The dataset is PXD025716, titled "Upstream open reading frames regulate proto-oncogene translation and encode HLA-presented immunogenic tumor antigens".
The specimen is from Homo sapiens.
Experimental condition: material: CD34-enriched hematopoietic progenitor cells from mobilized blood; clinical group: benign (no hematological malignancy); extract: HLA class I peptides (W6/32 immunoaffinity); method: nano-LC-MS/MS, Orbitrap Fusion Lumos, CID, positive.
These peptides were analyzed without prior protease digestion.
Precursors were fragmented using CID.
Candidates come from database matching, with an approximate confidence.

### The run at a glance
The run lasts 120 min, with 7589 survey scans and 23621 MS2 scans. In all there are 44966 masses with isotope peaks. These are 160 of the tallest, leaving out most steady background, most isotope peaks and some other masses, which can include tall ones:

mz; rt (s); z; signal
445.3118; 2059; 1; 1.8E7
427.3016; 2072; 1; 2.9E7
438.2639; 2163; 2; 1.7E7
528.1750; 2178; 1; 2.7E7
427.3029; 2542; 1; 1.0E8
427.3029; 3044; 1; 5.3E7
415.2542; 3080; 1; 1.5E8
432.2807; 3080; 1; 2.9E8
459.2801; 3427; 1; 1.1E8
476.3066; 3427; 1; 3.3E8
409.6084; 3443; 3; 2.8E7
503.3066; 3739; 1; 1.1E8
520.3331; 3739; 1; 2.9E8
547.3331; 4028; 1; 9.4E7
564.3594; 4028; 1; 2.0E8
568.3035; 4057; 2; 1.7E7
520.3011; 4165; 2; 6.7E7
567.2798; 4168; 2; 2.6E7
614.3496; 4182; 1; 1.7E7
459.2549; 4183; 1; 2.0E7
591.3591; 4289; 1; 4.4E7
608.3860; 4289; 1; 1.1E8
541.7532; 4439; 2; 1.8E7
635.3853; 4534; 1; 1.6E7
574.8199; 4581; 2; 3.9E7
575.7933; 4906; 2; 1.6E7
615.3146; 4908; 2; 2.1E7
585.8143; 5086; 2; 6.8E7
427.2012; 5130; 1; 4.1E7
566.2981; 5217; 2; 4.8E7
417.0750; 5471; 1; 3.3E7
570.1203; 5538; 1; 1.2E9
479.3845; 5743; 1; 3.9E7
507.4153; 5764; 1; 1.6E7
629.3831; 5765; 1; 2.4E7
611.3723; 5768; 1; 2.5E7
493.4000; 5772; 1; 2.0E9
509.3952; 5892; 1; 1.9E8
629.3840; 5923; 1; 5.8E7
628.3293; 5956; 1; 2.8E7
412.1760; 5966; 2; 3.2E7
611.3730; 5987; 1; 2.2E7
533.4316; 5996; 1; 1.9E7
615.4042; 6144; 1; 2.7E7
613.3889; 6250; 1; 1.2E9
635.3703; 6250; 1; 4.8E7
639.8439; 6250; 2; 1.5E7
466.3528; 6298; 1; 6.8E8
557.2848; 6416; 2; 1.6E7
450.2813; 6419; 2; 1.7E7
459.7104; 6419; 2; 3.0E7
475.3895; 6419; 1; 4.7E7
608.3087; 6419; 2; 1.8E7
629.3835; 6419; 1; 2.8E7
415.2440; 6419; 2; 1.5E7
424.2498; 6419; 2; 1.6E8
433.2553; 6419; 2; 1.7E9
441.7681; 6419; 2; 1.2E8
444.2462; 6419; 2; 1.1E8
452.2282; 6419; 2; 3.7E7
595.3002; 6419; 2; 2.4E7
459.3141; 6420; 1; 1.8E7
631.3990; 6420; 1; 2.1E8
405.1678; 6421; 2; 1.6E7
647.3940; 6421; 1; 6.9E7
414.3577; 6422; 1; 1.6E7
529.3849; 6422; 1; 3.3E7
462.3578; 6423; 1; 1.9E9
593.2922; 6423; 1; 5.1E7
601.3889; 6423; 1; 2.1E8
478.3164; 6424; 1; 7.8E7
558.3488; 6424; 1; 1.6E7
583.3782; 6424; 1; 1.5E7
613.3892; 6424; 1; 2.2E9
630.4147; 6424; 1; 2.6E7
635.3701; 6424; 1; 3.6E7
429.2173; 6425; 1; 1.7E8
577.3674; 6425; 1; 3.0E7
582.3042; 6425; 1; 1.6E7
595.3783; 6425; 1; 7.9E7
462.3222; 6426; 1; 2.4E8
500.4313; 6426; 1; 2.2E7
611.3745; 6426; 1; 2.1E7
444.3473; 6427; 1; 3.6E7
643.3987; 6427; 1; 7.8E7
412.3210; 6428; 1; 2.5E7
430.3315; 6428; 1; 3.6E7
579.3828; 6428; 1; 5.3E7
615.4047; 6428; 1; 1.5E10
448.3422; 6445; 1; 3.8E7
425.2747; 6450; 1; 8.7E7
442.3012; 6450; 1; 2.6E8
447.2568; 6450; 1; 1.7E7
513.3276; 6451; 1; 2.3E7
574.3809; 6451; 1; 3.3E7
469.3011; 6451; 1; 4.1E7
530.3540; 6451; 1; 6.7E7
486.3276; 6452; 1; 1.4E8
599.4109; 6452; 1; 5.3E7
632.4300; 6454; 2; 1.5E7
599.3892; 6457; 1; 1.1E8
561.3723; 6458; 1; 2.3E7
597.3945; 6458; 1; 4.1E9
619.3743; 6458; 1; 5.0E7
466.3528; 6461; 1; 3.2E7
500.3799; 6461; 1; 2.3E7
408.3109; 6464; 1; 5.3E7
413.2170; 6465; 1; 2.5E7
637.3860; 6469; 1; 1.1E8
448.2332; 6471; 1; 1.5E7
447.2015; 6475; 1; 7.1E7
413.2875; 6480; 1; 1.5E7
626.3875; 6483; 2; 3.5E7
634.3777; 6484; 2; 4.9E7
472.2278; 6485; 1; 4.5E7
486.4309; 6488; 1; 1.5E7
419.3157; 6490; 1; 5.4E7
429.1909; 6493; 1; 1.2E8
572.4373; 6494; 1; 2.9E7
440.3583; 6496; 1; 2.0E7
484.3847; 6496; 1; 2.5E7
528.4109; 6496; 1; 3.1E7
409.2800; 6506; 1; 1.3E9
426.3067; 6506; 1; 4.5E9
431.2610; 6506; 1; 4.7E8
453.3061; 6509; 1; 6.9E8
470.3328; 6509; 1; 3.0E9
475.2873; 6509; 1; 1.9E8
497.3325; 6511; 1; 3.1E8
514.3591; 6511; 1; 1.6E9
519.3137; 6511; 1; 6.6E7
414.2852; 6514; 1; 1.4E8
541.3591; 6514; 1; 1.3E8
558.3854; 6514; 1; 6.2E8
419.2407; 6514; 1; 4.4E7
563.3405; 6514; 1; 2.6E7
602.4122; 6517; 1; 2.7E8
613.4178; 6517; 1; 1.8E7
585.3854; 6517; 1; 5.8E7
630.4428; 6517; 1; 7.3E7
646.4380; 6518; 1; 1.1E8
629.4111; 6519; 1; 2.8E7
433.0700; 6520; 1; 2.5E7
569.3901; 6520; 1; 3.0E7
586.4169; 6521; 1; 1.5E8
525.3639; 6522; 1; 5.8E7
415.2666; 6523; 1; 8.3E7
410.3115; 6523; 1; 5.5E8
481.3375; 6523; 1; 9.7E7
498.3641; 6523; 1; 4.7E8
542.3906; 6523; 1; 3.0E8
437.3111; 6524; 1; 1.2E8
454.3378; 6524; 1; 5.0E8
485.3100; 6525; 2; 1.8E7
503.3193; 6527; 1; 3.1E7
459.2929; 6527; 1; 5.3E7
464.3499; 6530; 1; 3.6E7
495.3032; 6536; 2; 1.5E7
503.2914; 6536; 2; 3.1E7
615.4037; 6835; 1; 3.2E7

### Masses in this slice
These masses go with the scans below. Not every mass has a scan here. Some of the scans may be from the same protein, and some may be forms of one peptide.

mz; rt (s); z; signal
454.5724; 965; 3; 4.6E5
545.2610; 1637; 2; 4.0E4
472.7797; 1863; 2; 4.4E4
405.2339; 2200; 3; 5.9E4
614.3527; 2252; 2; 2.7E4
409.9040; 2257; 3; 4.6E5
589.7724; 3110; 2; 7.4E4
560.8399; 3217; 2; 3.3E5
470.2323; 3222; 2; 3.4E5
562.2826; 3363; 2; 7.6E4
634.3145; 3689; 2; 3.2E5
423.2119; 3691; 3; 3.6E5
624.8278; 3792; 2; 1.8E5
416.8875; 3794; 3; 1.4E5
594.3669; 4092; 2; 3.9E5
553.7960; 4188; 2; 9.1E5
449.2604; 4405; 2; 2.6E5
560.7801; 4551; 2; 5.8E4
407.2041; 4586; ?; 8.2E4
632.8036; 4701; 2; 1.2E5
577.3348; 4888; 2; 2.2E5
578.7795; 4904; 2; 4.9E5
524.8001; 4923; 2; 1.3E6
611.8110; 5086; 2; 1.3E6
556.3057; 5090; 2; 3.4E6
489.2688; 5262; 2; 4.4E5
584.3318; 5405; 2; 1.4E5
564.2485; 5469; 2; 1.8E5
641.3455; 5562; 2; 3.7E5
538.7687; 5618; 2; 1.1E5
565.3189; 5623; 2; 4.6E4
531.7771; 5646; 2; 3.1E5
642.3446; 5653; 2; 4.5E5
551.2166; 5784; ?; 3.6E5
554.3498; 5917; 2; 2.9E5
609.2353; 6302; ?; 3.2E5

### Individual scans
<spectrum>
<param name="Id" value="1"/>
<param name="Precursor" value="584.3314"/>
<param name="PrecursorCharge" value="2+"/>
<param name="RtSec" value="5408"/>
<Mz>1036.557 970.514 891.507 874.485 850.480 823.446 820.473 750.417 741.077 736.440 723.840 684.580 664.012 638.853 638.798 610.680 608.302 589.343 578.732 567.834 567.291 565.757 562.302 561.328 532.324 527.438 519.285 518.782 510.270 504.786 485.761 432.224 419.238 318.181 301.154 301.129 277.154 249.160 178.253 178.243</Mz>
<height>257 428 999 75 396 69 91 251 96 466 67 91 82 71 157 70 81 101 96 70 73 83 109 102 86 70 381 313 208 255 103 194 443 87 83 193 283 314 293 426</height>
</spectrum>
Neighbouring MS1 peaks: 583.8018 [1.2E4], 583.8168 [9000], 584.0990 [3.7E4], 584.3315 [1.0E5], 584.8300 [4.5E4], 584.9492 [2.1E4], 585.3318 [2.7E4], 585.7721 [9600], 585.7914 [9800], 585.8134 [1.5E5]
Peaks accounted for: 318.18: y2+, 432.22: y3+, 820.47: y6+, 891.51: y7+, 277.15: b2+, 736.44: b6+, 850.48: b7+, 1036.56: b8+, 518.78: b8++, 874.49: y7-NH3+, 510.27: b8-NH3++, 249.16: a2+, 301.13: NW internal, 519.29: b8++ iso1
Putative peptide: IYAKLFNWI (confidence 0.99)
Source protein: Unconventional myosin-Va (MYO5A, Q9Y4I1)

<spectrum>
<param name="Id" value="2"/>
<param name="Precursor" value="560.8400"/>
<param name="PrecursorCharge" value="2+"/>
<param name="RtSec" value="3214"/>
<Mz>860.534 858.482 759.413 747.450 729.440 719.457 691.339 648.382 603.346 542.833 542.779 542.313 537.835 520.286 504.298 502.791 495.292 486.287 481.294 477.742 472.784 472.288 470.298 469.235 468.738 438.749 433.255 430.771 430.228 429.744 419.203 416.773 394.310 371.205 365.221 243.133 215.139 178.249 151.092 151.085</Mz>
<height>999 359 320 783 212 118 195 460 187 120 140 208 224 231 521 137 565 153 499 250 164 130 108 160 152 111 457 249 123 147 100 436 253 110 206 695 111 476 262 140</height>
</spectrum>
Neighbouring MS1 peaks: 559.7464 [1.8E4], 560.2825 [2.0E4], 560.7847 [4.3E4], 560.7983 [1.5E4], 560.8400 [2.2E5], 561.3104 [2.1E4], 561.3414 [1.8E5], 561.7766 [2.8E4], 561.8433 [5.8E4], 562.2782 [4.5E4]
Peaks accounted for: 433.26: b3+, 520.29: b4+, 648.38: b5+, 747.45: b6+, 860.53: b7+, 430.77: b7++, 495.29: b8++, 243.13: y2-H2O+, 729.44: b6-H2O+, 365.22: b6-H2O++, 486.29: b8-H2O++, 719.46: a6+, 470.30: KVLE internal
Putative peptide: RYLSKVLEL (confidence 0.99)
Source protein: UPF0235 protein C15orf40 (C15orf40, Q8WUR7)

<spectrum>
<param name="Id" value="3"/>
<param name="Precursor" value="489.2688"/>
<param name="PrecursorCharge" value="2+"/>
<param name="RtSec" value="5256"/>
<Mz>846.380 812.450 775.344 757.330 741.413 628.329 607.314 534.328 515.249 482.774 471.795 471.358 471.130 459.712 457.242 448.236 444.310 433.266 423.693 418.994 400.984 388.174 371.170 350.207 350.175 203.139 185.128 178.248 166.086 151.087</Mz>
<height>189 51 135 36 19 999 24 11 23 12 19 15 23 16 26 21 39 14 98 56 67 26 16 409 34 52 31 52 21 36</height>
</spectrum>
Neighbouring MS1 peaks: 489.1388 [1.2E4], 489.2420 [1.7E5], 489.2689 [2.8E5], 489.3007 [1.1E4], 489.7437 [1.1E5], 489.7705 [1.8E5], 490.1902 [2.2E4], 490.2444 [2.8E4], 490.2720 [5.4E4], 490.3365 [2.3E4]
Peaks accounted for: 166.09: y1+, 350.21: y3+, 534.33: y5+, 515.25: b5+, 628.33: b6+, 741.41: b7+, 812.45: b8+, 185.13: AI internal
Putative peptide: SEVQAILAF (confidence 0.95)
Source protein: Fermitin family homolog 3 (FERMT3, Q86UX7)
Apparently also in the isolation window: SPWSGLM[+15.9949]AL [z=2] - 203.14: y2+, 350.18: y3+, 371.17: b3+, 607.31: y6+, 775.34: b7+, 846.38: b8+

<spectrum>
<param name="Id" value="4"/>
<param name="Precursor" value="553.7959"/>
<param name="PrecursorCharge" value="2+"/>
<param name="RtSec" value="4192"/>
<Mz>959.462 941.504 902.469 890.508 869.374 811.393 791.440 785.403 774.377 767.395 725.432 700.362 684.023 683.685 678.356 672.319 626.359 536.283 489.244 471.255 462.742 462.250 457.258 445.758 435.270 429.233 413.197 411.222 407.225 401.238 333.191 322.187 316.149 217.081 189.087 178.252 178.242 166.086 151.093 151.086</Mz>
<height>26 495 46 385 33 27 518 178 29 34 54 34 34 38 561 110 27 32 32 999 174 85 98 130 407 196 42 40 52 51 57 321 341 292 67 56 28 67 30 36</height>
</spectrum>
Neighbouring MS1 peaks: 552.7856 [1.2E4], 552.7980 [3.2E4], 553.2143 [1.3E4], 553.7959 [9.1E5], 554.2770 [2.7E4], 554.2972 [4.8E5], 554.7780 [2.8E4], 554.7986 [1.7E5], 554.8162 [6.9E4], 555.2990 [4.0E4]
Peaks accounted for: 166.09: y1+, 322.19: y2+, 435.27: y3+, 678.36: y5+, 791.44: y6+, 890.51: y7+, 445.76: y7++, 217.08: b2+, 316.15: b3+, 429.23: b4+, 672.32: b6+, 785.40: b7+, 941.50: b8+, 471.26: b8++, 411.22: b4-H2O+, 767.40: b7-H2O+, 462.25: b8-H2O++, 462.74: b8-NH3++, 189.09: a2+, 401.24: a4+
Putative peptide: SEVLQDLRF (confidence 0.99)
Source protein: Required for excision 1-B domain-containing protein (REX1BD, Q96EN9)

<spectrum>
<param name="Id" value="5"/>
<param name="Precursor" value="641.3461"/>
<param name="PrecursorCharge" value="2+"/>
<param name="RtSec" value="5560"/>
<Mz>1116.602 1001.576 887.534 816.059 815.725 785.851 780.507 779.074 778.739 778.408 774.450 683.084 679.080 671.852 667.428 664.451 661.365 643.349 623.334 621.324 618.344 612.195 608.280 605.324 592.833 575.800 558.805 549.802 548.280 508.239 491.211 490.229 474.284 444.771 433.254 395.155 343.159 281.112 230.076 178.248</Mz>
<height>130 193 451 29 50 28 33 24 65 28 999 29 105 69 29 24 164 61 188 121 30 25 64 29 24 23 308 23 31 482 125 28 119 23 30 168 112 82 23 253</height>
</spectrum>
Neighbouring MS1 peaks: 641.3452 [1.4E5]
Peaks accounted for: 281.11: y2+, 395.16: y3+, 508.24: y4+, 621.32: y5+, 433.25: b3+, 548.28: b4+, 661.37: b5+, 774.45: b6+, 887.53: b7+, 1001.58: b8+, 1116.60: b9+, 558.81: b9++, 490.23: y4-H2O+, 491.21: y4-NH3+, 643.35: b5-H2O+, 549.80: b9-H2O++, 230.08: ND internal, 343.16: LND internal
Putative peptide: RYLDLILNDF (confidence 0.99)
Source protein: Lysine--tRNA ligase (KARS1, Q15046)

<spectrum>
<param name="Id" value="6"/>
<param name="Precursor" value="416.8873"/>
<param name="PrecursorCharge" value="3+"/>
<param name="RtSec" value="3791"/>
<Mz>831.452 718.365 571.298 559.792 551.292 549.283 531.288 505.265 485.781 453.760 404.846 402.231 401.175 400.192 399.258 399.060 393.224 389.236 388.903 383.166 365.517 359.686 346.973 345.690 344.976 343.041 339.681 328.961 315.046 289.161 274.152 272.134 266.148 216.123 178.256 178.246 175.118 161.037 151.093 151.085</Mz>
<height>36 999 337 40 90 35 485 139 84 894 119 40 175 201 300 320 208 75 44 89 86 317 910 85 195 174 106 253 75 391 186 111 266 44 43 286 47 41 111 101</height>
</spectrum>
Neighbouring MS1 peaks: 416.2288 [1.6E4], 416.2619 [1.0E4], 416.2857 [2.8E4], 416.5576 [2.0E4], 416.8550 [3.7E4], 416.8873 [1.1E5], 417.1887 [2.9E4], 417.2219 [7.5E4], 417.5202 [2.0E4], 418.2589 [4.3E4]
Peaks accounted for: 175.12: y1+, 289.16: y2+, 531.29: y4+, 266.15: y4++, 339.68: y5++, 571.30: b4+, 718.37: b5+, 359.69: b5++, 831.45: b6+, 272.13: y2-NH3+, 400.19: y3-H2O+, 401.18: y3-NH3+
Putative peptide: RLWDFIENR (confidence 0.99)
Source protein: E3 ubiquitin-protein ligase makorin-2 (MKRN2, Q9H000)

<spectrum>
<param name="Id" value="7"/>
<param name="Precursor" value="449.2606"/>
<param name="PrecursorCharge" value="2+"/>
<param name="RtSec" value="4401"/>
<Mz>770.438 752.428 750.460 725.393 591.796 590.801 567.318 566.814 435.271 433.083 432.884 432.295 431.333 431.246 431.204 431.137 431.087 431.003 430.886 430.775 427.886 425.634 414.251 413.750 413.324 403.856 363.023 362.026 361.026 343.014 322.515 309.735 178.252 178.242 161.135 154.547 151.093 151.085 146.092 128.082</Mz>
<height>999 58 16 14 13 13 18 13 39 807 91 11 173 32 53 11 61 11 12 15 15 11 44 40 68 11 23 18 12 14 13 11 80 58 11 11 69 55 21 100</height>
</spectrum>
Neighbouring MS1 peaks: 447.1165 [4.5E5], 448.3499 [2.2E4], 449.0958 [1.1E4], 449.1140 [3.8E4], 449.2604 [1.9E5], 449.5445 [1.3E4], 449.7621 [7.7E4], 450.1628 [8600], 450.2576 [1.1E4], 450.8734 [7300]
Peaks accounted for: none
Putative peptide: unidentified

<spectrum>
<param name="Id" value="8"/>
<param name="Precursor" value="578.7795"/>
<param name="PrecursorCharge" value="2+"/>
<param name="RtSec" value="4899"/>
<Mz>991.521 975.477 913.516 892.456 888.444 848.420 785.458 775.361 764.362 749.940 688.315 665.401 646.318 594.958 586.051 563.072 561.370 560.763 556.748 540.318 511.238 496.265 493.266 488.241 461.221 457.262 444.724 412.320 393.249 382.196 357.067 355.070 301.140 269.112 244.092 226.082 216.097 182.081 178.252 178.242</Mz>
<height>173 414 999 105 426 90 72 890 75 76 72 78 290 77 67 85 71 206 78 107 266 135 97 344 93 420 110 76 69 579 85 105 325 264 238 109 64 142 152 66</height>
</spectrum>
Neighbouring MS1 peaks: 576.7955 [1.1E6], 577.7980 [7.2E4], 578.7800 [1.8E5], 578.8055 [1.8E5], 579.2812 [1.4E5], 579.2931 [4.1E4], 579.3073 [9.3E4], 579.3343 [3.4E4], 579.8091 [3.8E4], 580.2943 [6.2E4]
Peaks accounted for: 182.08: y1+, 269.11: y2+, 382.20: y3+, 511.24: y4+, 646.32: b5+, 775.36: b6+, 888.44: b7+, 975.48: b8+
Putative peptide: QEQFLELSY (confidence 0.99)
Source protein: KH domain-containing, RNA-binding, signal transduction-associated protein 1 (KHDRBS1, Q07666)
Apparently also in the isolation window: NEPYIFKVF [z=2] - 244.09: b2+, 393.25: y3+, 540.32: y4+, 764.36: b6+, 892.46: b7+, 913.52: y7+, 991.52: b8+

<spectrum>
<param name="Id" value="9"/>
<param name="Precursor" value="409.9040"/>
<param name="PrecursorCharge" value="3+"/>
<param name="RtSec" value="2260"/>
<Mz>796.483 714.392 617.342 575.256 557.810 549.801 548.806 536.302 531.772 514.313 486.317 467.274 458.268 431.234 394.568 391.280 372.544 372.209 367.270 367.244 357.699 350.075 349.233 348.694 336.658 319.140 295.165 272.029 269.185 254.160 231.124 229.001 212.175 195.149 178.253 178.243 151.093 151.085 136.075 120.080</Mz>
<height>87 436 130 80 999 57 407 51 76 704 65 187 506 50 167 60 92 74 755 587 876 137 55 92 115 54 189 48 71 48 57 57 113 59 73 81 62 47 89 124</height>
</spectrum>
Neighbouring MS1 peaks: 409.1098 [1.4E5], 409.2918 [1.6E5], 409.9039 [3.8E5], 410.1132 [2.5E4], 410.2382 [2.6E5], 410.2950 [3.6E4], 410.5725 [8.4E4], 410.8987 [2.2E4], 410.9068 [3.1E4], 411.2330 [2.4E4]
Peaks accounted for: 295.17: y2+, 617.34: y5+, 714.39: y6+, 357.70: y6++, 431.23: y7++, 536.30: y9++, 254.16: b2+, 367.24: b3+, 514.31: b4+, 796.48: b7+, 467.27: b8++, 548.81: b9++, 349.23: b3-H2O+, 458.27: b8-H2O++, 486.32: a4+, 120.08: F immonium, 136.08: Y immonium
Putative peptide: RPIFPGKHYL (confidence 0.99)
Source protein: Mitogen-activated protein kinase 3 (MAPK3, P27361) (or a close relative)

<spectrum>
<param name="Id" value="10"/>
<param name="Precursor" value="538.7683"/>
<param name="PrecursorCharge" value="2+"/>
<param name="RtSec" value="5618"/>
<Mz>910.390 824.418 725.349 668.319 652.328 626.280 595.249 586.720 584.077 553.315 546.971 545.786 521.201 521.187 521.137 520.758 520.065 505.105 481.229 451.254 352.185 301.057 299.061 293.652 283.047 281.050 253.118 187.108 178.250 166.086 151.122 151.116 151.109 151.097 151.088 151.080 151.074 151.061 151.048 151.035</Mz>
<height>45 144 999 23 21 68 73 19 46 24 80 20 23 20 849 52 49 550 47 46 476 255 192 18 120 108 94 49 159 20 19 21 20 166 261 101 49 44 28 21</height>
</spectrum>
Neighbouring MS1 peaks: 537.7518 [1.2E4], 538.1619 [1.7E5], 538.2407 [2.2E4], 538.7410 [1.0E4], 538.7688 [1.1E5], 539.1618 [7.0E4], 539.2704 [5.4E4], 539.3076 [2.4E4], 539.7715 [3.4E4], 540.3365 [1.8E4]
Peaks accounted for: 166.09: y1+, 253.12: y2+, 352.19: y3+, 451.25: y4+, 626.28: b5+, 725.35: b6+, 824.42: b7+
Putative peptide: YYLDAVVSF (confidence 0.99)
Source protein: AF4/FMR2 family member 4 (AFF4, Q9UHB7)

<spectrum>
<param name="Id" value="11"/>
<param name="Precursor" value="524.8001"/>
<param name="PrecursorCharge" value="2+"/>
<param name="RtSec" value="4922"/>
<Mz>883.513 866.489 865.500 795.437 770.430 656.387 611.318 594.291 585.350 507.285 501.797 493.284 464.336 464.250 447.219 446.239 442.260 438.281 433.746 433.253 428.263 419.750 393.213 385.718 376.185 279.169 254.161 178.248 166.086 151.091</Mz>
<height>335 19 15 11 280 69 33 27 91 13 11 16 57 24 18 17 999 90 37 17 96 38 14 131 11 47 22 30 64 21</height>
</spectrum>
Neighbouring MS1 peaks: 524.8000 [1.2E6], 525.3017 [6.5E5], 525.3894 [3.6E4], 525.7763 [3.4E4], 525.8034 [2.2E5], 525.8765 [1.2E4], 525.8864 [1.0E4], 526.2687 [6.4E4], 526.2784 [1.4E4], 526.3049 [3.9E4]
Peaks accounted for: 166.09: y1+, 279.17: y2+, 393.21: y3+, 464.25: y4+, 611.32: y5+, 795.44: y7+, 254.16: b2+, 438.28: b4+, 585.35: b5+, 656.39: b6+, 770.43: b7+, 385.72: b7++, 883.51: b8+, 442.26: b8++, 376.19: y3-NH3+, 446.24: y4-H2O+, 447.22: y4-NH3+, 594.29: y5-NH3+, 865.50: b8-H2O+, 866.49: b8-NH3+, 433.25: b8-H2O++, 433.75: b8-NH3++
Putative peptide: RPALFANLF (confidence 0.99)
Source protein: Myb-binding protein 1A (MYBBP1A, Q9BQG0)

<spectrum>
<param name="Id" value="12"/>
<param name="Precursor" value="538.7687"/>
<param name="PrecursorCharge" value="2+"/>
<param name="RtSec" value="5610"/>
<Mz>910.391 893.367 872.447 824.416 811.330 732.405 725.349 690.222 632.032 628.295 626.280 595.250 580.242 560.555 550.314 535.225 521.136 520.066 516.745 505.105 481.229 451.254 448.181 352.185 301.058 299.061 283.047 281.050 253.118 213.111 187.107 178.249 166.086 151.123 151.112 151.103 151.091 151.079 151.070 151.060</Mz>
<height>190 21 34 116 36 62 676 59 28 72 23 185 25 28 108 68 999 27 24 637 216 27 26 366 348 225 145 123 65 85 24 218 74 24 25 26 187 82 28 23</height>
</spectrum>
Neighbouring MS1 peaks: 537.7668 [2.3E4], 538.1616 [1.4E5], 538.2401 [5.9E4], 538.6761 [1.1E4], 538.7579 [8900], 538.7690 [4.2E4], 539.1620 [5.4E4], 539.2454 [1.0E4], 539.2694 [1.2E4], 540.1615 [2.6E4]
Same precursor as scan 10 and at about the same time. Recurring here: scan 10's b5+, b6+, b7+, y1+, y2+, y3+ and y4+.
Peaks accounted for: 166.09: y1+, 253.12: y2+, 352.19: y3+, 451.25: y4+, 626.28: b5+, 725.35: b6+, 824.42: b7+
Putative peptide: YYLDAVVSF (confidence 0.99)
Source protein: AF4/FMR2 family member 4 (AFF4, Q9UHB7)

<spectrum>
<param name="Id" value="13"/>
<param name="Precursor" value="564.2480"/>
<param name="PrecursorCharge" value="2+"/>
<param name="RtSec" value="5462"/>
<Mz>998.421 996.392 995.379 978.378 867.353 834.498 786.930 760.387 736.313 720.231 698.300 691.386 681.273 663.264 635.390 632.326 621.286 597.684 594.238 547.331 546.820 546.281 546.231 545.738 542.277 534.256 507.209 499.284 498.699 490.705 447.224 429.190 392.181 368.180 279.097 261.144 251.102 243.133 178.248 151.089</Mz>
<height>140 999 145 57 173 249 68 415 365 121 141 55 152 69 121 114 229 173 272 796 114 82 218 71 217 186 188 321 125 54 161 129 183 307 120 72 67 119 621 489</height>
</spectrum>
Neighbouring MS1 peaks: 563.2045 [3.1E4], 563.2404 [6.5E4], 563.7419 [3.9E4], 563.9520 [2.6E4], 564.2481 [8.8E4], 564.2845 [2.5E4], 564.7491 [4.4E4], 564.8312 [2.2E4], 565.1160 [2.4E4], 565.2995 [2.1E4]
Peaks accounted for: 261.14: y2+, 447.22: y3+, 534.26: y4+, 621.29: y5+, 736.31: y6+, 279.10: b2+, 392.18: b3+, 507.21: b4+, 594.24: b5+, 681.27: b6+, 867.35: b7+, 996.39: b8+, 243.13: y2-H2O+, 663.26: b6-H2O+, 978.38: b8-H2O+, 251.10: a2+
Putative peptide: DYIDSSWEL (confidence 0.99)
Source protein: Fermitin family homolog 3 (FERMT3, Q86UX7)

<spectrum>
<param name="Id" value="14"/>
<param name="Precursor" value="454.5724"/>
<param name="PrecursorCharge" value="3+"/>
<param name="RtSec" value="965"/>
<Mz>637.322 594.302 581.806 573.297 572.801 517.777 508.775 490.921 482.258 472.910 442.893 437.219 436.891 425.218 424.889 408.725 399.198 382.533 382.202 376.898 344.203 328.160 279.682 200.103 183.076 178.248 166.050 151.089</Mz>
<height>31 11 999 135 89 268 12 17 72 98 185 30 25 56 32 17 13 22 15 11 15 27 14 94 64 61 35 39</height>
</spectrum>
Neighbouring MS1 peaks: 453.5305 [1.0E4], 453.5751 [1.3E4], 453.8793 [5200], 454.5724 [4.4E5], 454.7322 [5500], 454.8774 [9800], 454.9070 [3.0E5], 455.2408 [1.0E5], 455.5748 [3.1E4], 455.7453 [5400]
Peaks accounted for: 279.68: y4++, 344.20: y5++, 408.73: y6++, 482.26: y7++, 517.78: y8++, 581.81: y9++, 200.10: b2+, 328.16: b3+, 399.20: b4+, 594.30: b10++, 508.78: y8-H2O++, 572.80: y9-H2O++, 573.30: y9-NH3++, 637.32: y10-NH3++, 183.08: b2-NH3+
Putative peptide: AQQAFEEARRR (confidence 0.99)
Source protein: Core-binding factor subunit beta (CBFB, Q13951)

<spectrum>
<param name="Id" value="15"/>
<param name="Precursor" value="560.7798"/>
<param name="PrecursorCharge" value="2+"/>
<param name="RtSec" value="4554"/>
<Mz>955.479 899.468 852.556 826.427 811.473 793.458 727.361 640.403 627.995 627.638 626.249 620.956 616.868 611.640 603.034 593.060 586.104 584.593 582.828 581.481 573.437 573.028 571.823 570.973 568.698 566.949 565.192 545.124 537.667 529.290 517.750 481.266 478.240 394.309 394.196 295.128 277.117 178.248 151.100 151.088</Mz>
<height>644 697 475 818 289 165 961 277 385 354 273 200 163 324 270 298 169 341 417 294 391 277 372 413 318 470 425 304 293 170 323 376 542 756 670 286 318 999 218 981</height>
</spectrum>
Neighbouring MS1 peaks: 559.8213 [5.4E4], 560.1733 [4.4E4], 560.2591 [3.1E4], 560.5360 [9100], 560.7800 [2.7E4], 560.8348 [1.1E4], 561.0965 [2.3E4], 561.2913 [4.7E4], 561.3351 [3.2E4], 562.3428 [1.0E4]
Peaks accounted for: 295.13: y2+, 394.20: y3+, 727.36: b6+, 826.43: b7+, 955.48: b8+, 277.12: y2-H2O+
Putative peptide: QELQEVVEF (confidence 0.55) or PLAESITNEF (confidence 0.10)
Source protein: ATP-dependent zinc metalloprotease YME1L1 (YME1L1, Q96TA2), if the peptide is right

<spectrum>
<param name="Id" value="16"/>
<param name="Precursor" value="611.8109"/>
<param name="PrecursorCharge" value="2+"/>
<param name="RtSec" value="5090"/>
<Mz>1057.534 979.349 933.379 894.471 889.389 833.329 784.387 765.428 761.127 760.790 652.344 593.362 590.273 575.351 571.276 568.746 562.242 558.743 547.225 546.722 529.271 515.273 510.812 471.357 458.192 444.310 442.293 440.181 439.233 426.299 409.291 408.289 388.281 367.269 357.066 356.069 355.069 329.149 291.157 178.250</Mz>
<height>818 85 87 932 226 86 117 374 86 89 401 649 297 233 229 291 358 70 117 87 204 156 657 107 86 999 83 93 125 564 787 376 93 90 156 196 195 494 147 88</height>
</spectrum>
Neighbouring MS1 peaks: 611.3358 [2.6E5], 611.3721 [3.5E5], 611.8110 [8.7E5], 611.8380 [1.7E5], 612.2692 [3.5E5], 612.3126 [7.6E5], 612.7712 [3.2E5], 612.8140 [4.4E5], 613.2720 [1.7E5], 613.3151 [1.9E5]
Peaks accounted for: 329.15: y2+, 458.19: y3+, 571.28: y4+, 784.39: y7+, 439.23: b3+, 652.34: b6+, 765.43: b7+, 894.47: b8+, 1057.53: b9+, 529.27: b9++, 440.18: y3-H2O+
Putative peptide: KYFGGVLEYF (confidence 0.99)
Source protein: Rho-related BTB domain-containing protein 3 (RHOBTB3, O94955)

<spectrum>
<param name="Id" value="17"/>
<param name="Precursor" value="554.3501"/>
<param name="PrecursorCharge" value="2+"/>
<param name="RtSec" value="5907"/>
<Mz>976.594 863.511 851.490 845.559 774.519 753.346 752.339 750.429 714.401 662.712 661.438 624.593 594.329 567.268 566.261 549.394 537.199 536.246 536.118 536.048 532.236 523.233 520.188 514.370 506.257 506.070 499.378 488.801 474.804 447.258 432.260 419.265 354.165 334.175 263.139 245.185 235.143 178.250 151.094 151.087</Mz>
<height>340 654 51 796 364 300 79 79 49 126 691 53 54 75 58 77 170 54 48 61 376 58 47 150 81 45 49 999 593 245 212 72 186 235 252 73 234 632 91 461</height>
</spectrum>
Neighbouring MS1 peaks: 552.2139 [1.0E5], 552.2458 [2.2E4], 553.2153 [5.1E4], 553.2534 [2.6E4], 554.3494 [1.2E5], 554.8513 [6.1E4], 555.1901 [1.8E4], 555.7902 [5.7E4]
Peaks accounted for: 245.19: y2+, 514.37: y4+, 661.44: y5+, 774.52: y6+, 845.56: y7+, 263.14: b2+, 334.18: b3+, 447.26: b4+, 594.33: b5+, 750.43: b6+, 863.51: b7+, 432.26: b7++, 976.59: b8+, 488.80: b8++, 235.14: a2+, 419.27: a4+
Putative peptide: VYAIFRILL (confidence 0.99)
Source protein: Lipopolysaccharide-responsive and beige-like anchor protein (LRBA, P50851)

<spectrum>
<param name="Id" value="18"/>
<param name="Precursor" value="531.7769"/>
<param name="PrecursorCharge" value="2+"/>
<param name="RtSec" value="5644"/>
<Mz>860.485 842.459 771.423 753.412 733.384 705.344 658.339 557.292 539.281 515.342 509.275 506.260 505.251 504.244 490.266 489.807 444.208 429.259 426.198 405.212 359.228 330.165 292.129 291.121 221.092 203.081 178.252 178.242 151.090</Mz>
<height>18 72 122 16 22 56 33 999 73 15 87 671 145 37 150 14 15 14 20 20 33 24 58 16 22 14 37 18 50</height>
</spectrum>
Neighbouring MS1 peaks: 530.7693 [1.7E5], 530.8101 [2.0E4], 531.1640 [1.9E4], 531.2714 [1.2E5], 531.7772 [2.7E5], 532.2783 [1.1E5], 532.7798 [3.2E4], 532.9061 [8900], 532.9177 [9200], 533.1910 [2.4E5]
Peaks accounted for: 330.17: y3+, 557.29: y6+, 658.34: y7+, 771.42: y8+, 292.13: b2+, 405.21: b3+, 506.26: b4+, 733.38: b7+, 539.28: y6-H2O+, 753.41: y8-H2O+
Putative peptide: QYLTGGLVDP (confidence 0.90)
Source protein: Desmoplakin (DSP, P15924)

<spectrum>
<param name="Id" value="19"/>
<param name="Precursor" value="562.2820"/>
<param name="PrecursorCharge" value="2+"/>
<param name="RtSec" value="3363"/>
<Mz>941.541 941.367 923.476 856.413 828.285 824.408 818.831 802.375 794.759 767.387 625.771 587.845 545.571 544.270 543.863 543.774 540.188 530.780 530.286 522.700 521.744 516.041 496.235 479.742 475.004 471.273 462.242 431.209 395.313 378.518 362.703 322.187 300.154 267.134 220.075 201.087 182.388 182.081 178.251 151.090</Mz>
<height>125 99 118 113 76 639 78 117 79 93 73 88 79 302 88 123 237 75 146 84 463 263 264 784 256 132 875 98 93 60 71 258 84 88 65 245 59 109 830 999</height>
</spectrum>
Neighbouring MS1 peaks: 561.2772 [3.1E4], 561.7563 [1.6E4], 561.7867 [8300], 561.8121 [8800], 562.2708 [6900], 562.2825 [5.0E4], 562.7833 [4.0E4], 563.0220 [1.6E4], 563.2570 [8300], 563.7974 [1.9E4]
Peaks accounted for: 322.19: y2+, 767.39: y6+, 824.41: y7+, 923.48: y8+, 462.24: y8++, 201.09: b2+, 300.15: b3+, 802.38: b8+, 479.74: b9++, 530.29: p-CH4SO++
Putative peptide: AEVGGM[+15.9949]QLRF (confidence 0.99)
Source protein: Deoxyuridine 5'-triphosphate nucleotidohydrolase, mitochondrial (DUT, P33316)

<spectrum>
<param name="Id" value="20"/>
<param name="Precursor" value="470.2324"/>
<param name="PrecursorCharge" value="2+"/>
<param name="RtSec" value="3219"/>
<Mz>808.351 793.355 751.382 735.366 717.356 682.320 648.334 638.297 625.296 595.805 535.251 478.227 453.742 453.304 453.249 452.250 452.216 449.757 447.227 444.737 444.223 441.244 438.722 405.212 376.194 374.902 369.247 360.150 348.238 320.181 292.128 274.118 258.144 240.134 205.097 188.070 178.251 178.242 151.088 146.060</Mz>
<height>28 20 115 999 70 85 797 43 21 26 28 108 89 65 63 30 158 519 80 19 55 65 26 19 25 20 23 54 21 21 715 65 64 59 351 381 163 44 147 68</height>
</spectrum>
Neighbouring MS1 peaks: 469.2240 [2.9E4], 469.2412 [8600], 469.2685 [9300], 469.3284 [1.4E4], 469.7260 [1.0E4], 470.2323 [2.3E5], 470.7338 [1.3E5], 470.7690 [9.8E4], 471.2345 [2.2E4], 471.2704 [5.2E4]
Peaks accounted for: 205.10: y1+, 292.13: y2+, 405.21: y3+, 625.30: y5+, 682.32: y6+, 258.14: b2+, 478.23: b4+, 535.25: b5+, 648.33: b6+, 735.37: b7+, 274.12: y2-H2O+, 444.22: y4-H2O+, 793.36: y7-H2O+, 240.13: b2-H2O+, 717.36: b7-H2O+
Putative peptide: KEGYGLSW (confidence 0.99)
Source protein: Histone-binding protein RBBP7 (RBBP7, Q16576) (or a close relative)

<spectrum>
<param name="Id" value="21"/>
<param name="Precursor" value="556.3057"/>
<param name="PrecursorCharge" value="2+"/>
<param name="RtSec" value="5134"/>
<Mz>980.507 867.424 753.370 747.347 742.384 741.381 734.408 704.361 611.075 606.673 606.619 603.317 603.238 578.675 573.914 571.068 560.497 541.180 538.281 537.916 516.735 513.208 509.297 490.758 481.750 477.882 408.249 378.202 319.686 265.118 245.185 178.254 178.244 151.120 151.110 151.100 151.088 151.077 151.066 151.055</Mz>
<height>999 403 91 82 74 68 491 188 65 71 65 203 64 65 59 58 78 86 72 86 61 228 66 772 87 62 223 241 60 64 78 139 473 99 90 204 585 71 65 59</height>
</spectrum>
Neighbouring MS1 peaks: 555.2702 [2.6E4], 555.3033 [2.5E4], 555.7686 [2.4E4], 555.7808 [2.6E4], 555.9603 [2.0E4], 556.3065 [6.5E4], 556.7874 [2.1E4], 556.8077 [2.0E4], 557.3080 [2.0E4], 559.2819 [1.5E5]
Peaks accounted for: 245.19: y2+, 408.25: y3+, 509.30: y4+, 734.41: y6+, 265.12: b2+, 378.20: b3+, 603.32: b5+, 704.36: b6+, 867.42: b7+, 980.51: b8+
Putative peptide: TYLPQTYII (confidence 0.99)
Source protein: Integral membrane protein 2C (ITM2C, Q9NQX7)

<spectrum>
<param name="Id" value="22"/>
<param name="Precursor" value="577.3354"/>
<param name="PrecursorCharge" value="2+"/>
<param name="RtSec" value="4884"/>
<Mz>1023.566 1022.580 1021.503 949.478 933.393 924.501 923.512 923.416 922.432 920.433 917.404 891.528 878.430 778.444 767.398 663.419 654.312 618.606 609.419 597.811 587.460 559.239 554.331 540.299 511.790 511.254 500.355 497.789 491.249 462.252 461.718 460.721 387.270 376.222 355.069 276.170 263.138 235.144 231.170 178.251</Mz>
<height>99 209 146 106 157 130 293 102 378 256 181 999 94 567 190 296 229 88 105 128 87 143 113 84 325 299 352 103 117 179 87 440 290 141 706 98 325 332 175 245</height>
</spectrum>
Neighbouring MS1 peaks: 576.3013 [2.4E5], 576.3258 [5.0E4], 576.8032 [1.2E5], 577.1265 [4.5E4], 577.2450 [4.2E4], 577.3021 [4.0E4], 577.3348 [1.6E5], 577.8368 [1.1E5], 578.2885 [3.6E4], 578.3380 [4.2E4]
Peaks accounted for: 231.17: y2+, 387.27: y3+, 500.36: y4+, 663.42: y5+, 778.44: y6+, 891.53: y7+, 263.14: b2+, 376.22: b3+, 491.25: b4+, 654.31: b5+, 767.40: b6+, 462.25: b7++, 511.79: b8++, 235.14: a2+
Putative peptide: VYLDYIRVI (confidence 0.99)
Source protein: Nuclear pore complex protein Nup98-Nup96 (NUP98, P52948)

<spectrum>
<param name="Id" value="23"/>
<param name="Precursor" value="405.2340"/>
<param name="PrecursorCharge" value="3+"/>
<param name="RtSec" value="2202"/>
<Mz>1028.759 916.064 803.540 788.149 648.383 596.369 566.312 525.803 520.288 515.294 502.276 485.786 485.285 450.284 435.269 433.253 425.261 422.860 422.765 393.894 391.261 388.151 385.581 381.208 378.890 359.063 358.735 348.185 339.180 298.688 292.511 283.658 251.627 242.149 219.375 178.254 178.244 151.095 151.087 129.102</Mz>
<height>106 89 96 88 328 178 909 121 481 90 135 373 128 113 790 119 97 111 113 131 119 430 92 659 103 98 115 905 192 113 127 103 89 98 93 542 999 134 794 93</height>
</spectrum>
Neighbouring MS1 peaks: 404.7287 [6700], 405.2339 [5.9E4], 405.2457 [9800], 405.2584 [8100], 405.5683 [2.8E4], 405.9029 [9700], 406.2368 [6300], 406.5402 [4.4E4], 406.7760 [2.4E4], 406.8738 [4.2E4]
Peaks accounted for: 435.27: y3+, 566.31: y4+, 283.66: y4++, 433.25: b3+, 520.29: b4+, 648.38: b5+, 502.28: b4-H2O+, 381.21: b6-H2O++
Putative peptide: RYISKMFLR (confidence 0.99)
Source protein: Small nuclear ribonucleoprotein Sm D2 (SNRPD2, P62316)

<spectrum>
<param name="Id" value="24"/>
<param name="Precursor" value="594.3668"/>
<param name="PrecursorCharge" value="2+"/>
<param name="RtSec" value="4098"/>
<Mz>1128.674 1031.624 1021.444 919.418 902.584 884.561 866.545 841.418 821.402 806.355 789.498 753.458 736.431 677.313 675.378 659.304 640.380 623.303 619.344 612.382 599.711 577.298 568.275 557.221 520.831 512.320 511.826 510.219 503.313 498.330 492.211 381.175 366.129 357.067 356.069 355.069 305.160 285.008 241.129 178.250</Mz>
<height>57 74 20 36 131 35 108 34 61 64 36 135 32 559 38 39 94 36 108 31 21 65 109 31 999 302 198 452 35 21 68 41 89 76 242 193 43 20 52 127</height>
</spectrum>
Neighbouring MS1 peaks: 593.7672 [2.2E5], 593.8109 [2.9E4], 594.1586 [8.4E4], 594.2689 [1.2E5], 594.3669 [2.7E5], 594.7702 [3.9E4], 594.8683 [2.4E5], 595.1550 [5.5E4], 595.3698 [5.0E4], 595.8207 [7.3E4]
Peaks accounted for: 789.50: y6+, 902.58: y7+, 1031.62: y8+, 640.38: b5+, 753.46: b6+, 866.55: b7+, 511.83: b8++, 305.16: y2-NH3+, 736.43: b6-NH3+, 503.31: b8-NH3++, 612.38: a5+
Putative peptide: REIQILLRF (confidence 0.98)
Source protein: Mitogen-activated protein kinase 3 (MAPK3, P27361)

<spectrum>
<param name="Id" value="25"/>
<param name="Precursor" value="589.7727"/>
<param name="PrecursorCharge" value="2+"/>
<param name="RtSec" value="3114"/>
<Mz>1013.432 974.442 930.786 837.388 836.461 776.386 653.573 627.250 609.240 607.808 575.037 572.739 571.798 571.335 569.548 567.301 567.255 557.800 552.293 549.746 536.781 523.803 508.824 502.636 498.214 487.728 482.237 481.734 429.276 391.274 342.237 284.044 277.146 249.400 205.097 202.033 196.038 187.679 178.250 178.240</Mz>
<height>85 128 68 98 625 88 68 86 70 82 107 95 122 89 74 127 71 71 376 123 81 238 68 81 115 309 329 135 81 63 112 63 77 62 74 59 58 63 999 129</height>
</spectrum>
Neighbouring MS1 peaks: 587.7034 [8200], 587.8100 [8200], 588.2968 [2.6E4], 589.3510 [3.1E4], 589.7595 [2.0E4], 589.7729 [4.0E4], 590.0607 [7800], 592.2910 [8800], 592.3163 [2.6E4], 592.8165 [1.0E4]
Peaks accounted for: 205.10: y1+, 552.29: y4+, 776.39: y6+, 481.73: y7++, 627.25: b5+, 837.39: b7+, 974.44: b8+, 487.73: b8++, 609.24: b5-H2O+
Putative peptide: SEWSHPIHW (confidence 0.99)
Source protein: Cytokine receptor common subunit gamma (IL2RG, P31785)

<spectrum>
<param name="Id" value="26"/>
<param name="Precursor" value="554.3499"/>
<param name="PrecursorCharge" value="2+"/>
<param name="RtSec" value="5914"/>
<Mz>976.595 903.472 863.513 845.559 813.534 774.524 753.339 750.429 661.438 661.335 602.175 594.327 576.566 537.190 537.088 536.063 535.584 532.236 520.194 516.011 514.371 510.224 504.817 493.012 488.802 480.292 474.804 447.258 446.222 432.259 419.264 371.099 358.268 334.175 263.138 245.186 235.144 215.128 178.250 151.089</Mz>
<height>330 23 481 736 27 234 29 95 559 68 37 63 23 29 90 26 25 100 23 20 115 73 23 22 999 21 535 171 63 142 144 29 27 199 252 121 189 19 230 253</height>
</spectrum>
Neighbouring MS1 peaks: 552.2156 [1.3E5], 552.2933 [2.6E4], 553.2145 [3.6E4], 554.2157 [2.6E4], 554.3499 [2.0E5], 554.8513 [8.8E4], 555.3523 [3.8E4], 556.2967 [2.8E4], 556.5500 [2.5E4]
Same precursor as scan 17 and at about the same time. Recurring here: scan 17's b7++, b8+, b8++, y2+, y4+, y5+, y6+ and y7+.
Peaks accounted for: 245.19: y2+, 358.27: y3+, 514.37: y4+, 661.44: y5+, 774.52: y6+, 845.56: y7+, 504.82: y8++, 263.14: b2+, 334.18: b3+, 447.26: b4+, 594.33: b5+, 750.43: b6+, 863.51: b7+, 432.26: b7++, 976.60: b8+, 488.80: b8++, 480.29: b8-NH3++, 235.14: a2+, 419.26: a4+
Putative peptide: VYAIFRILL (confidence 0.99)
Source protein: Lipopolysaccharide-responsive and beige-like anchor protein (LRBA, P50851)

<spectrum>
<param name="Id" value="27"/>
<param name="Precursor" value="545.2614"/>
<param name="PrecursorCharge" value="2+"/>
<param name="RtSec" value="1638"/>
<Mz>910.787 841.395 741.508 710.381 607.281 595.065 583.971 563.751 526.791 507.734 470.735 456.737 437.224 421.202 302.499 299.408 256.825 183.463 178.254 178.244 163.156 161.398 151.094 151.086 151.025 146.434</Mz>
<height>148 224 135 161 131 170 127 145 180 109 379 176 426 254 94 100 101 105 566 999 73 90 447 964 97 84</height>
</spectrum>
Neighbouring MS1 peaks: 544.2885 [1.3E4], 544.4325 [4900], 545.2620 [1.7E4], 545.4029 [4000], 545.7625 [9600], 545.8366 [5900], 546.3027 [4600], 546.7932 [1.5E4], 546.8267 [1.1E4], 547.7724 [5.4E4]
Peaks accounted for: 710.38: y6+, 437.22: y7++, 607.28: b5+, 841.40: b7+, 421.20: b7++, 470.74: b8++
Putative peptide: SEYARPHVM (confidence 0.95)
Source protein: Atrophin-1 (ATN1, P54259) (or a close relative)

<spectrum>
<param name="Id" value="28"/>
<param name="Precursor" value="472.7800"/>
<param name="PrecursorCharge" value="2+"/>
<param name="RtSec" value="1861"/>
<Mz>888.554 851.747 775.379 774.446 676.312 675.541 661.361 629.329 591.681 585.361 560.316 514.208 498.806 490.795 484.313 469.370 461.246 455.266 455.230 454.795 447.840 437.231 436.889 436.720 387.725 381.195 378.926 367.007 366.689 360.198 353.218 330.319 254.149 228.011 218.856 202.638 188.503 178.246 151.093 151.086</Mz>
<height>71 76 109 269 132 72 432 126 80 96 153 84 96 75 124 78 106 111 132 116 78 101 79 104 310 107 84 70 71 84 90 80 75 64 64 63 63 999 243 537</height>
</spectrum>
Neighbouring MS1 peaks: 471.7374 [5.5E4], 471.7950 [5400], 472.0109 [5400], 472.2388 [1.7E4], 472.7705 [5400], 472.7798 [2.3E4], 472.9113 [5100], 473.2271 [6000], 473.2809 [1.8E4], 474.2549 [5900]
Peaks accounted for: 360.20: y3+, 461.25: y4+, 560.32: y5+, 661.36: y6+, 774.45: y7+, 387.73: y7++, 484.31: b5+, 585.36: b6+
Putative peptide: AVITVTANR (confidence 0.99)
Source protein: Lipopolysaccharide-responsive and beige-like anchor protein (LRBA, P50851)

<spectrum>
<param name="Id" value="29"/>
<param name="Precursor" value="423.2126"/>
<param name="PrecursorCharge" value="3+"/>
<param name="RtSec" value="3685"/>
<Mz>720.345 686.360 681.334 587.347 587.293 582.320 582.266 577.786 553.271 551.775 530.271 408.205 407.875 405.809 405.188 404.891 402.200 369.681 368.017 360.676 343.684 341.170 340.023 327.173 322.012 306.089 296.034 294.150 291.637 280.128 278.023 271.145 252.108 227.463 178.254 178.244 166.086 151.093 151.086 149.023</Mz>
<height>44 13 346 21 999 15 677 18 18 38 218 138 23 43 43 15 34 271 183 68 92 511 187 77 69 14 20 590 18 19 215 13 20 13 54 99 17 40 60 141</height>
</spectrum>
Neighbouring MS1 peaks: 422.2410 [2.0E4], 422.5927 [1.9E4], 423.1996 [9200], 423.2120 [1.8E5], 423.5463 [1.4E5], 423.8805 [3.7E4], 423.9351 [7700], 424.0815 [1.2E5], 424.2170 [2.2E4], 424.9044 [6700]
Peaks accounted for: 166.09: y1+, 280.13: y2+, 530.27: y4+, 587.29: y5+, 294.15: y5++, 686.36: y6+, 343.68: y6++, 582.27: b4+, 291.64: b4++, 681.33: b5+, 341.17: b5++, 369.68: b6++, 551.78: b9++, 720.35: b6-H2O+, 360.68: b6-H2O++, 252.11: HN internal
Putative peptide: RYFDVGLHNF (confidence 0.99)
Source protein: Protein-cysteine N-palmitoyltransferase HHAT (HHAT, Q5VTY9)

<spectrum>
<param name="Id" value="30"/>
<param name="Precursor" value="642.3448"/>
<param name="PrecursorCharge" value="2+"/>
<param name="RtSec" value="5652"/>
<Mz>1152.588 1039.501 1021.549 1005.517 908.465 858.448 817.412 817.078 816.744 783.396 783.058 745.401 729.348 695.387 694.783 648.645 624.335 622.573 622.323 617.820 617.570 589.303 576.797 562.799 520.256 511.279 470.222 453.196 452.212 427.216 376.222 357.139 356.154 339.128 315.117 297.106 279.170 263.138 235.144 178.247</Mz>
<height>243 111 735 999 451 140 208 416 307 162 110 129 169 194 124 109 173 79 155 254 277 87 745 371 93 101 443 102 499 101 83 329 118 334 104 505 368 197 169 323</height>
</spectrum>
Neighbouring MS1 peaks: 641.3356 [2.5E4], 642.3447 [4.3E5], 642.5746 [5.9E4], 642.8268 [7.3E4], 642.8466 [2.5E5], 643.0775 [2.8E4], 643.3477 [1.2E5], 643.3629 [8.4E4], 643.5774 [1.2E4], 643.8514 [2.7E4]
Peaks accounted for: 279.17: y2+, 589.30: y4+, 745.40: y5+, 908.47: y6+, 1021.55: y7+, 511.28: y7++, 263.14: b2+, 376.22: b3+, 695.39: b5+, 858.45: b6+, 1005.52: b7+, 1152.59: b8+, 576.80: b8++, 235.14: a2+
Putative peptide: VYIYRYFFL (confidence 0.99)
Source protein: Integral membrane protein 2C (ITM2C, Q9NQX7)

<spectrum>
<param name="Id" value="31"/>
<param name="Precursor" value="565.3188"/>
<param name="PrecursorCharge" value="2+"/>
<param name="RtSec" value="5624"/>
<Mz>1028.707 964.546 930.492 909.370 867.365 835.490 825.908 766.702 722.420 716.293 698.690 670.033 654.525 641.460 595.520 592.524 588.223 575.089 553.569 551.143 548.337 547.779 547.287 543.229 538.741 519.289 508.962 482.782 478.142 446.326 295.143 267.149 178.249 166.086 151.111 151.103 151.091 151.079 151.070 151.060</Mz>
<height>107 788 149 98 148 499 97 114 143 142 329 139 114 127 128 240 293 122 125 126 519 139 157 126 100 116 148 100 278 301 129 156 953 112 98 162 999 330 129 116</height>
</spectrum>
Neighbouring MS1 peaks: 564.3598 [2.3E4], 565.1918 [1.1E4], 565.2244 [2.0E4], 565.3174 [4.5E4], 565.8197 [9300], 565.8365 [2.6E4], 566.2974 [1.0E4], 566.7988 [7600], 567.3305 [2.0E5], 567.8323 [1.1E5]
Peaks accounted for: 166.09: y1+, 835.49: y7+, 295.14: b2+, 722.42: b6+, 964.55: b8+, 482.78: b8++, 267.15: a2+
Putative peptide: FFLKVSELF (confidence 0.90)
Source protein: Sorting nexin-6 (SNX6, Q9UNH7)

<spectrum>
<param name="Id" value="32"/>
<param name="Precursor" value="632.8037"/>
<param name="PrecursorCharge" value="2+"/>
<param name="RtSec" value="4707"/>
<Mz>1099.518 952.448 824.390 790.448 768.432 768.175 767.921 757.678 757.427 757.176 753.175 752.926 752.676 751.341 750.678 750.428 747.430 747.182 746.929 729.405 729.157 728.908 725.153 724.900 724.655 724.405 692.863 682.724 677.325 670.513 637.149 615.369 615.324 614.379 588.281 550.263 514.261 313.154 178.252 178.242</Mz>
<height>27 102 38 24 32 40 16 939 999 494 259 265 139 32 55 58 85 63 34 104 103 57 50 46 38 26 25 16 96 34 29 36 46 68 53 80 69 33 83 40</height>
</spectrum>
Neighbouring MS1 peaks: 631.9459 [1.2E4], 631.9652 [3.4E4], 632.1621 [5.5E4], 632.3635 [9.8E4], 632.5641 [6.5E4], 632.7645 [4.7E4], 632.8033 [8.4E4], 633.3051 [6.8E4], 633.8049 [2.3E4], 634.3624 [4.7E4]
Peaks accounted for: 313.15: y2+, 588.28: y4+, 751.34: y5+, 514.26: b5+, 677.33: b6+, 824.39: b7+, 952.45: b8+, 1099.52: b9+, 550.26: b9++
Putative peptide: KENAAYFQFF (confidence 0.90)
Source protein: Desmoplakin (DSP, P15924) (or a close relative)

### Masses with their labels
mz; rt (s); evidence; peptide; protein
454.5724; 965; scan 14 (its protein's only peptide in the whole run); AQQAFEEARRR; CBFB (rests on one peptide)
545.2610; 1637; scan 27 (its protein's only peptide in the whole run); SEYARPHVM; ATN1 (or a close relative) (rests on one peptide)
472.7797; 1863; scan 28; AVITVTANR; LRBA
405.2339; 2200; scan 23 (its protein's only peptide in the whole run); RYISKMFLR; SNRPD2 (rests on one peptide)
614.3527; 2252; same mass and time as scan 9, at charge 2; RPIFPGKHYL; MAPK3 (or a close relative)
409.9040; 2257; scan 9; RPIFPGKHYL; MAPK3 (or a close relative)
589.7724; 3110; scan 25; SEWSHPIHW; IL2RG
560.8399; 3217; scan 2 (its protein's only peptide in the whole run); RYLSKVLEL; C15orf40 (rests on one peptide)
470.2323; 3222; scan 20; KEGYGLSW; RBBP7 (or a close relative)
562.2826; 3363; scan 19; AEVGGM[+15.9949]QLRF; DUT
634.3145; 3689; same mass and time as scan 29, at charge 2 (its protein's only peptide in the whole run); RYFDVGLHNF; HHAT (rests on one peptide)
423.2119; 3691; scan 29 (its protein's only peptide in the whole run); RYFDVGLHNF; HHAT (rests on one peptide)
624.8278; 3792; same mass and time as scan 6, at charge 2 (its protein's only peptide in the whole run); RLWDFIENR; MKRN2 (rests on one peptide)
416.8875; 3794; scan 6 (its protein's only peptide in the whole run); RLWDFIENR; MKRN2 (rests on one peptide)
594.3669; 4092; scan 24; REIQILLRF; MAPK3
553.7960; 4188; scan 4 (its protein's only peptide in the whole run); SEVLQDLRF; REX1BD (rests on one peptide)
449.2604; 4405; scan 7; unassigned; -
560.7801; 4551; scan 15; QELQEVVEF (uncertain); YME1L1, if the peptide is right
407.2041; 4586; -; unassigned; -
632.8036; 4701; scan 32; KENAAYFQFF; DSP (or a close relative)
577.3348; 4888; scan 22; VYLDYIRVI; NUP98
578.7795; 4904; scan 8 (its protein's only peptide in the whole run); QEQFLELSY; KHDRBS1 (rests on one peptide)
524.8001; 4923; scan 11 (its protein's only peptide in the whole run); RPALFANLF; MYBBP1A (rests on one peptide)
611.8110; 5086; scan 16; KYFGGVLEYF; RHOBTB3
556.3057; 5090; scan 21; TYLPQTYII; ITM2C
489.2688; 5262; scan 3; SEVQAILAF; FERMT3
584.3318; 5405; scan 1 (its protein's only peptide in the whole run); IYAKLFNWI; MYO5A (rests on one peptide)
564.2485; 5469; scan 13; DYIDSSWEL; FERMT3
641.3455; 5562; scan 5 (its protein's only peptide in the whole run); RYLDLILNDF; KARS1 (rests on one peptide)
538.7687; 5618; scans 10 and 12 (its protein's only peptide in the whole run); YYLDAVVSF; AFF4 (rests on one peptide)
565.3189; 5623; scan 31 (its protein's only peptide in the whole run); FFLKVSELF; SNX6 (rests on one peptide)
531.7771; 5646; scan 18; QYLTGGLVDP; DSP
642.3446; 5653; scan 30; VYIYRYFFL; ITM2C
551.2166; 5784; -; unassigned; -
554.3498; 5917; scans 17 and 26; VYAIFRILL; LRBA
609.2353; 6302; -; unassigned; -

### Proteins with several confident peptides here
- Scans 3 and 13: 2 peptides of Fermitin family homolog 3 (FERMT3, Q86UX7). These scans cover residues 10-18 and 468-476 of its 667 residues.
- Scans 9 and 24: 2 peptides of Mitogen-activated protein kinase 3 (MAPK3, P27361). These scans cover residues 87-95 and 242-251 of its 379 residues. 1 of the peptides could also come from a close relative.
- Scans 17, 26 and 28: 2 peptides of Lipopolysaccharide-responsive and beige-like anchor protein (LRBA, P50851). These scans cover residues 890-898 and 2535-2543 of its 2863 residues.
- Scans 18 and 32: 2 peptides of Desmoplakin (DSP, P15924). These scans cover residues 373-382 and 2730-2739 of its 2871 residues. 1 of the peptides could also come from a close relative.
- Scans 21 and 30: 2 peptides of Integral membrane protein 2C (ITM2C, Q9NQX7). These scans cover residues 77-85 and 190-198 of its 267 residues.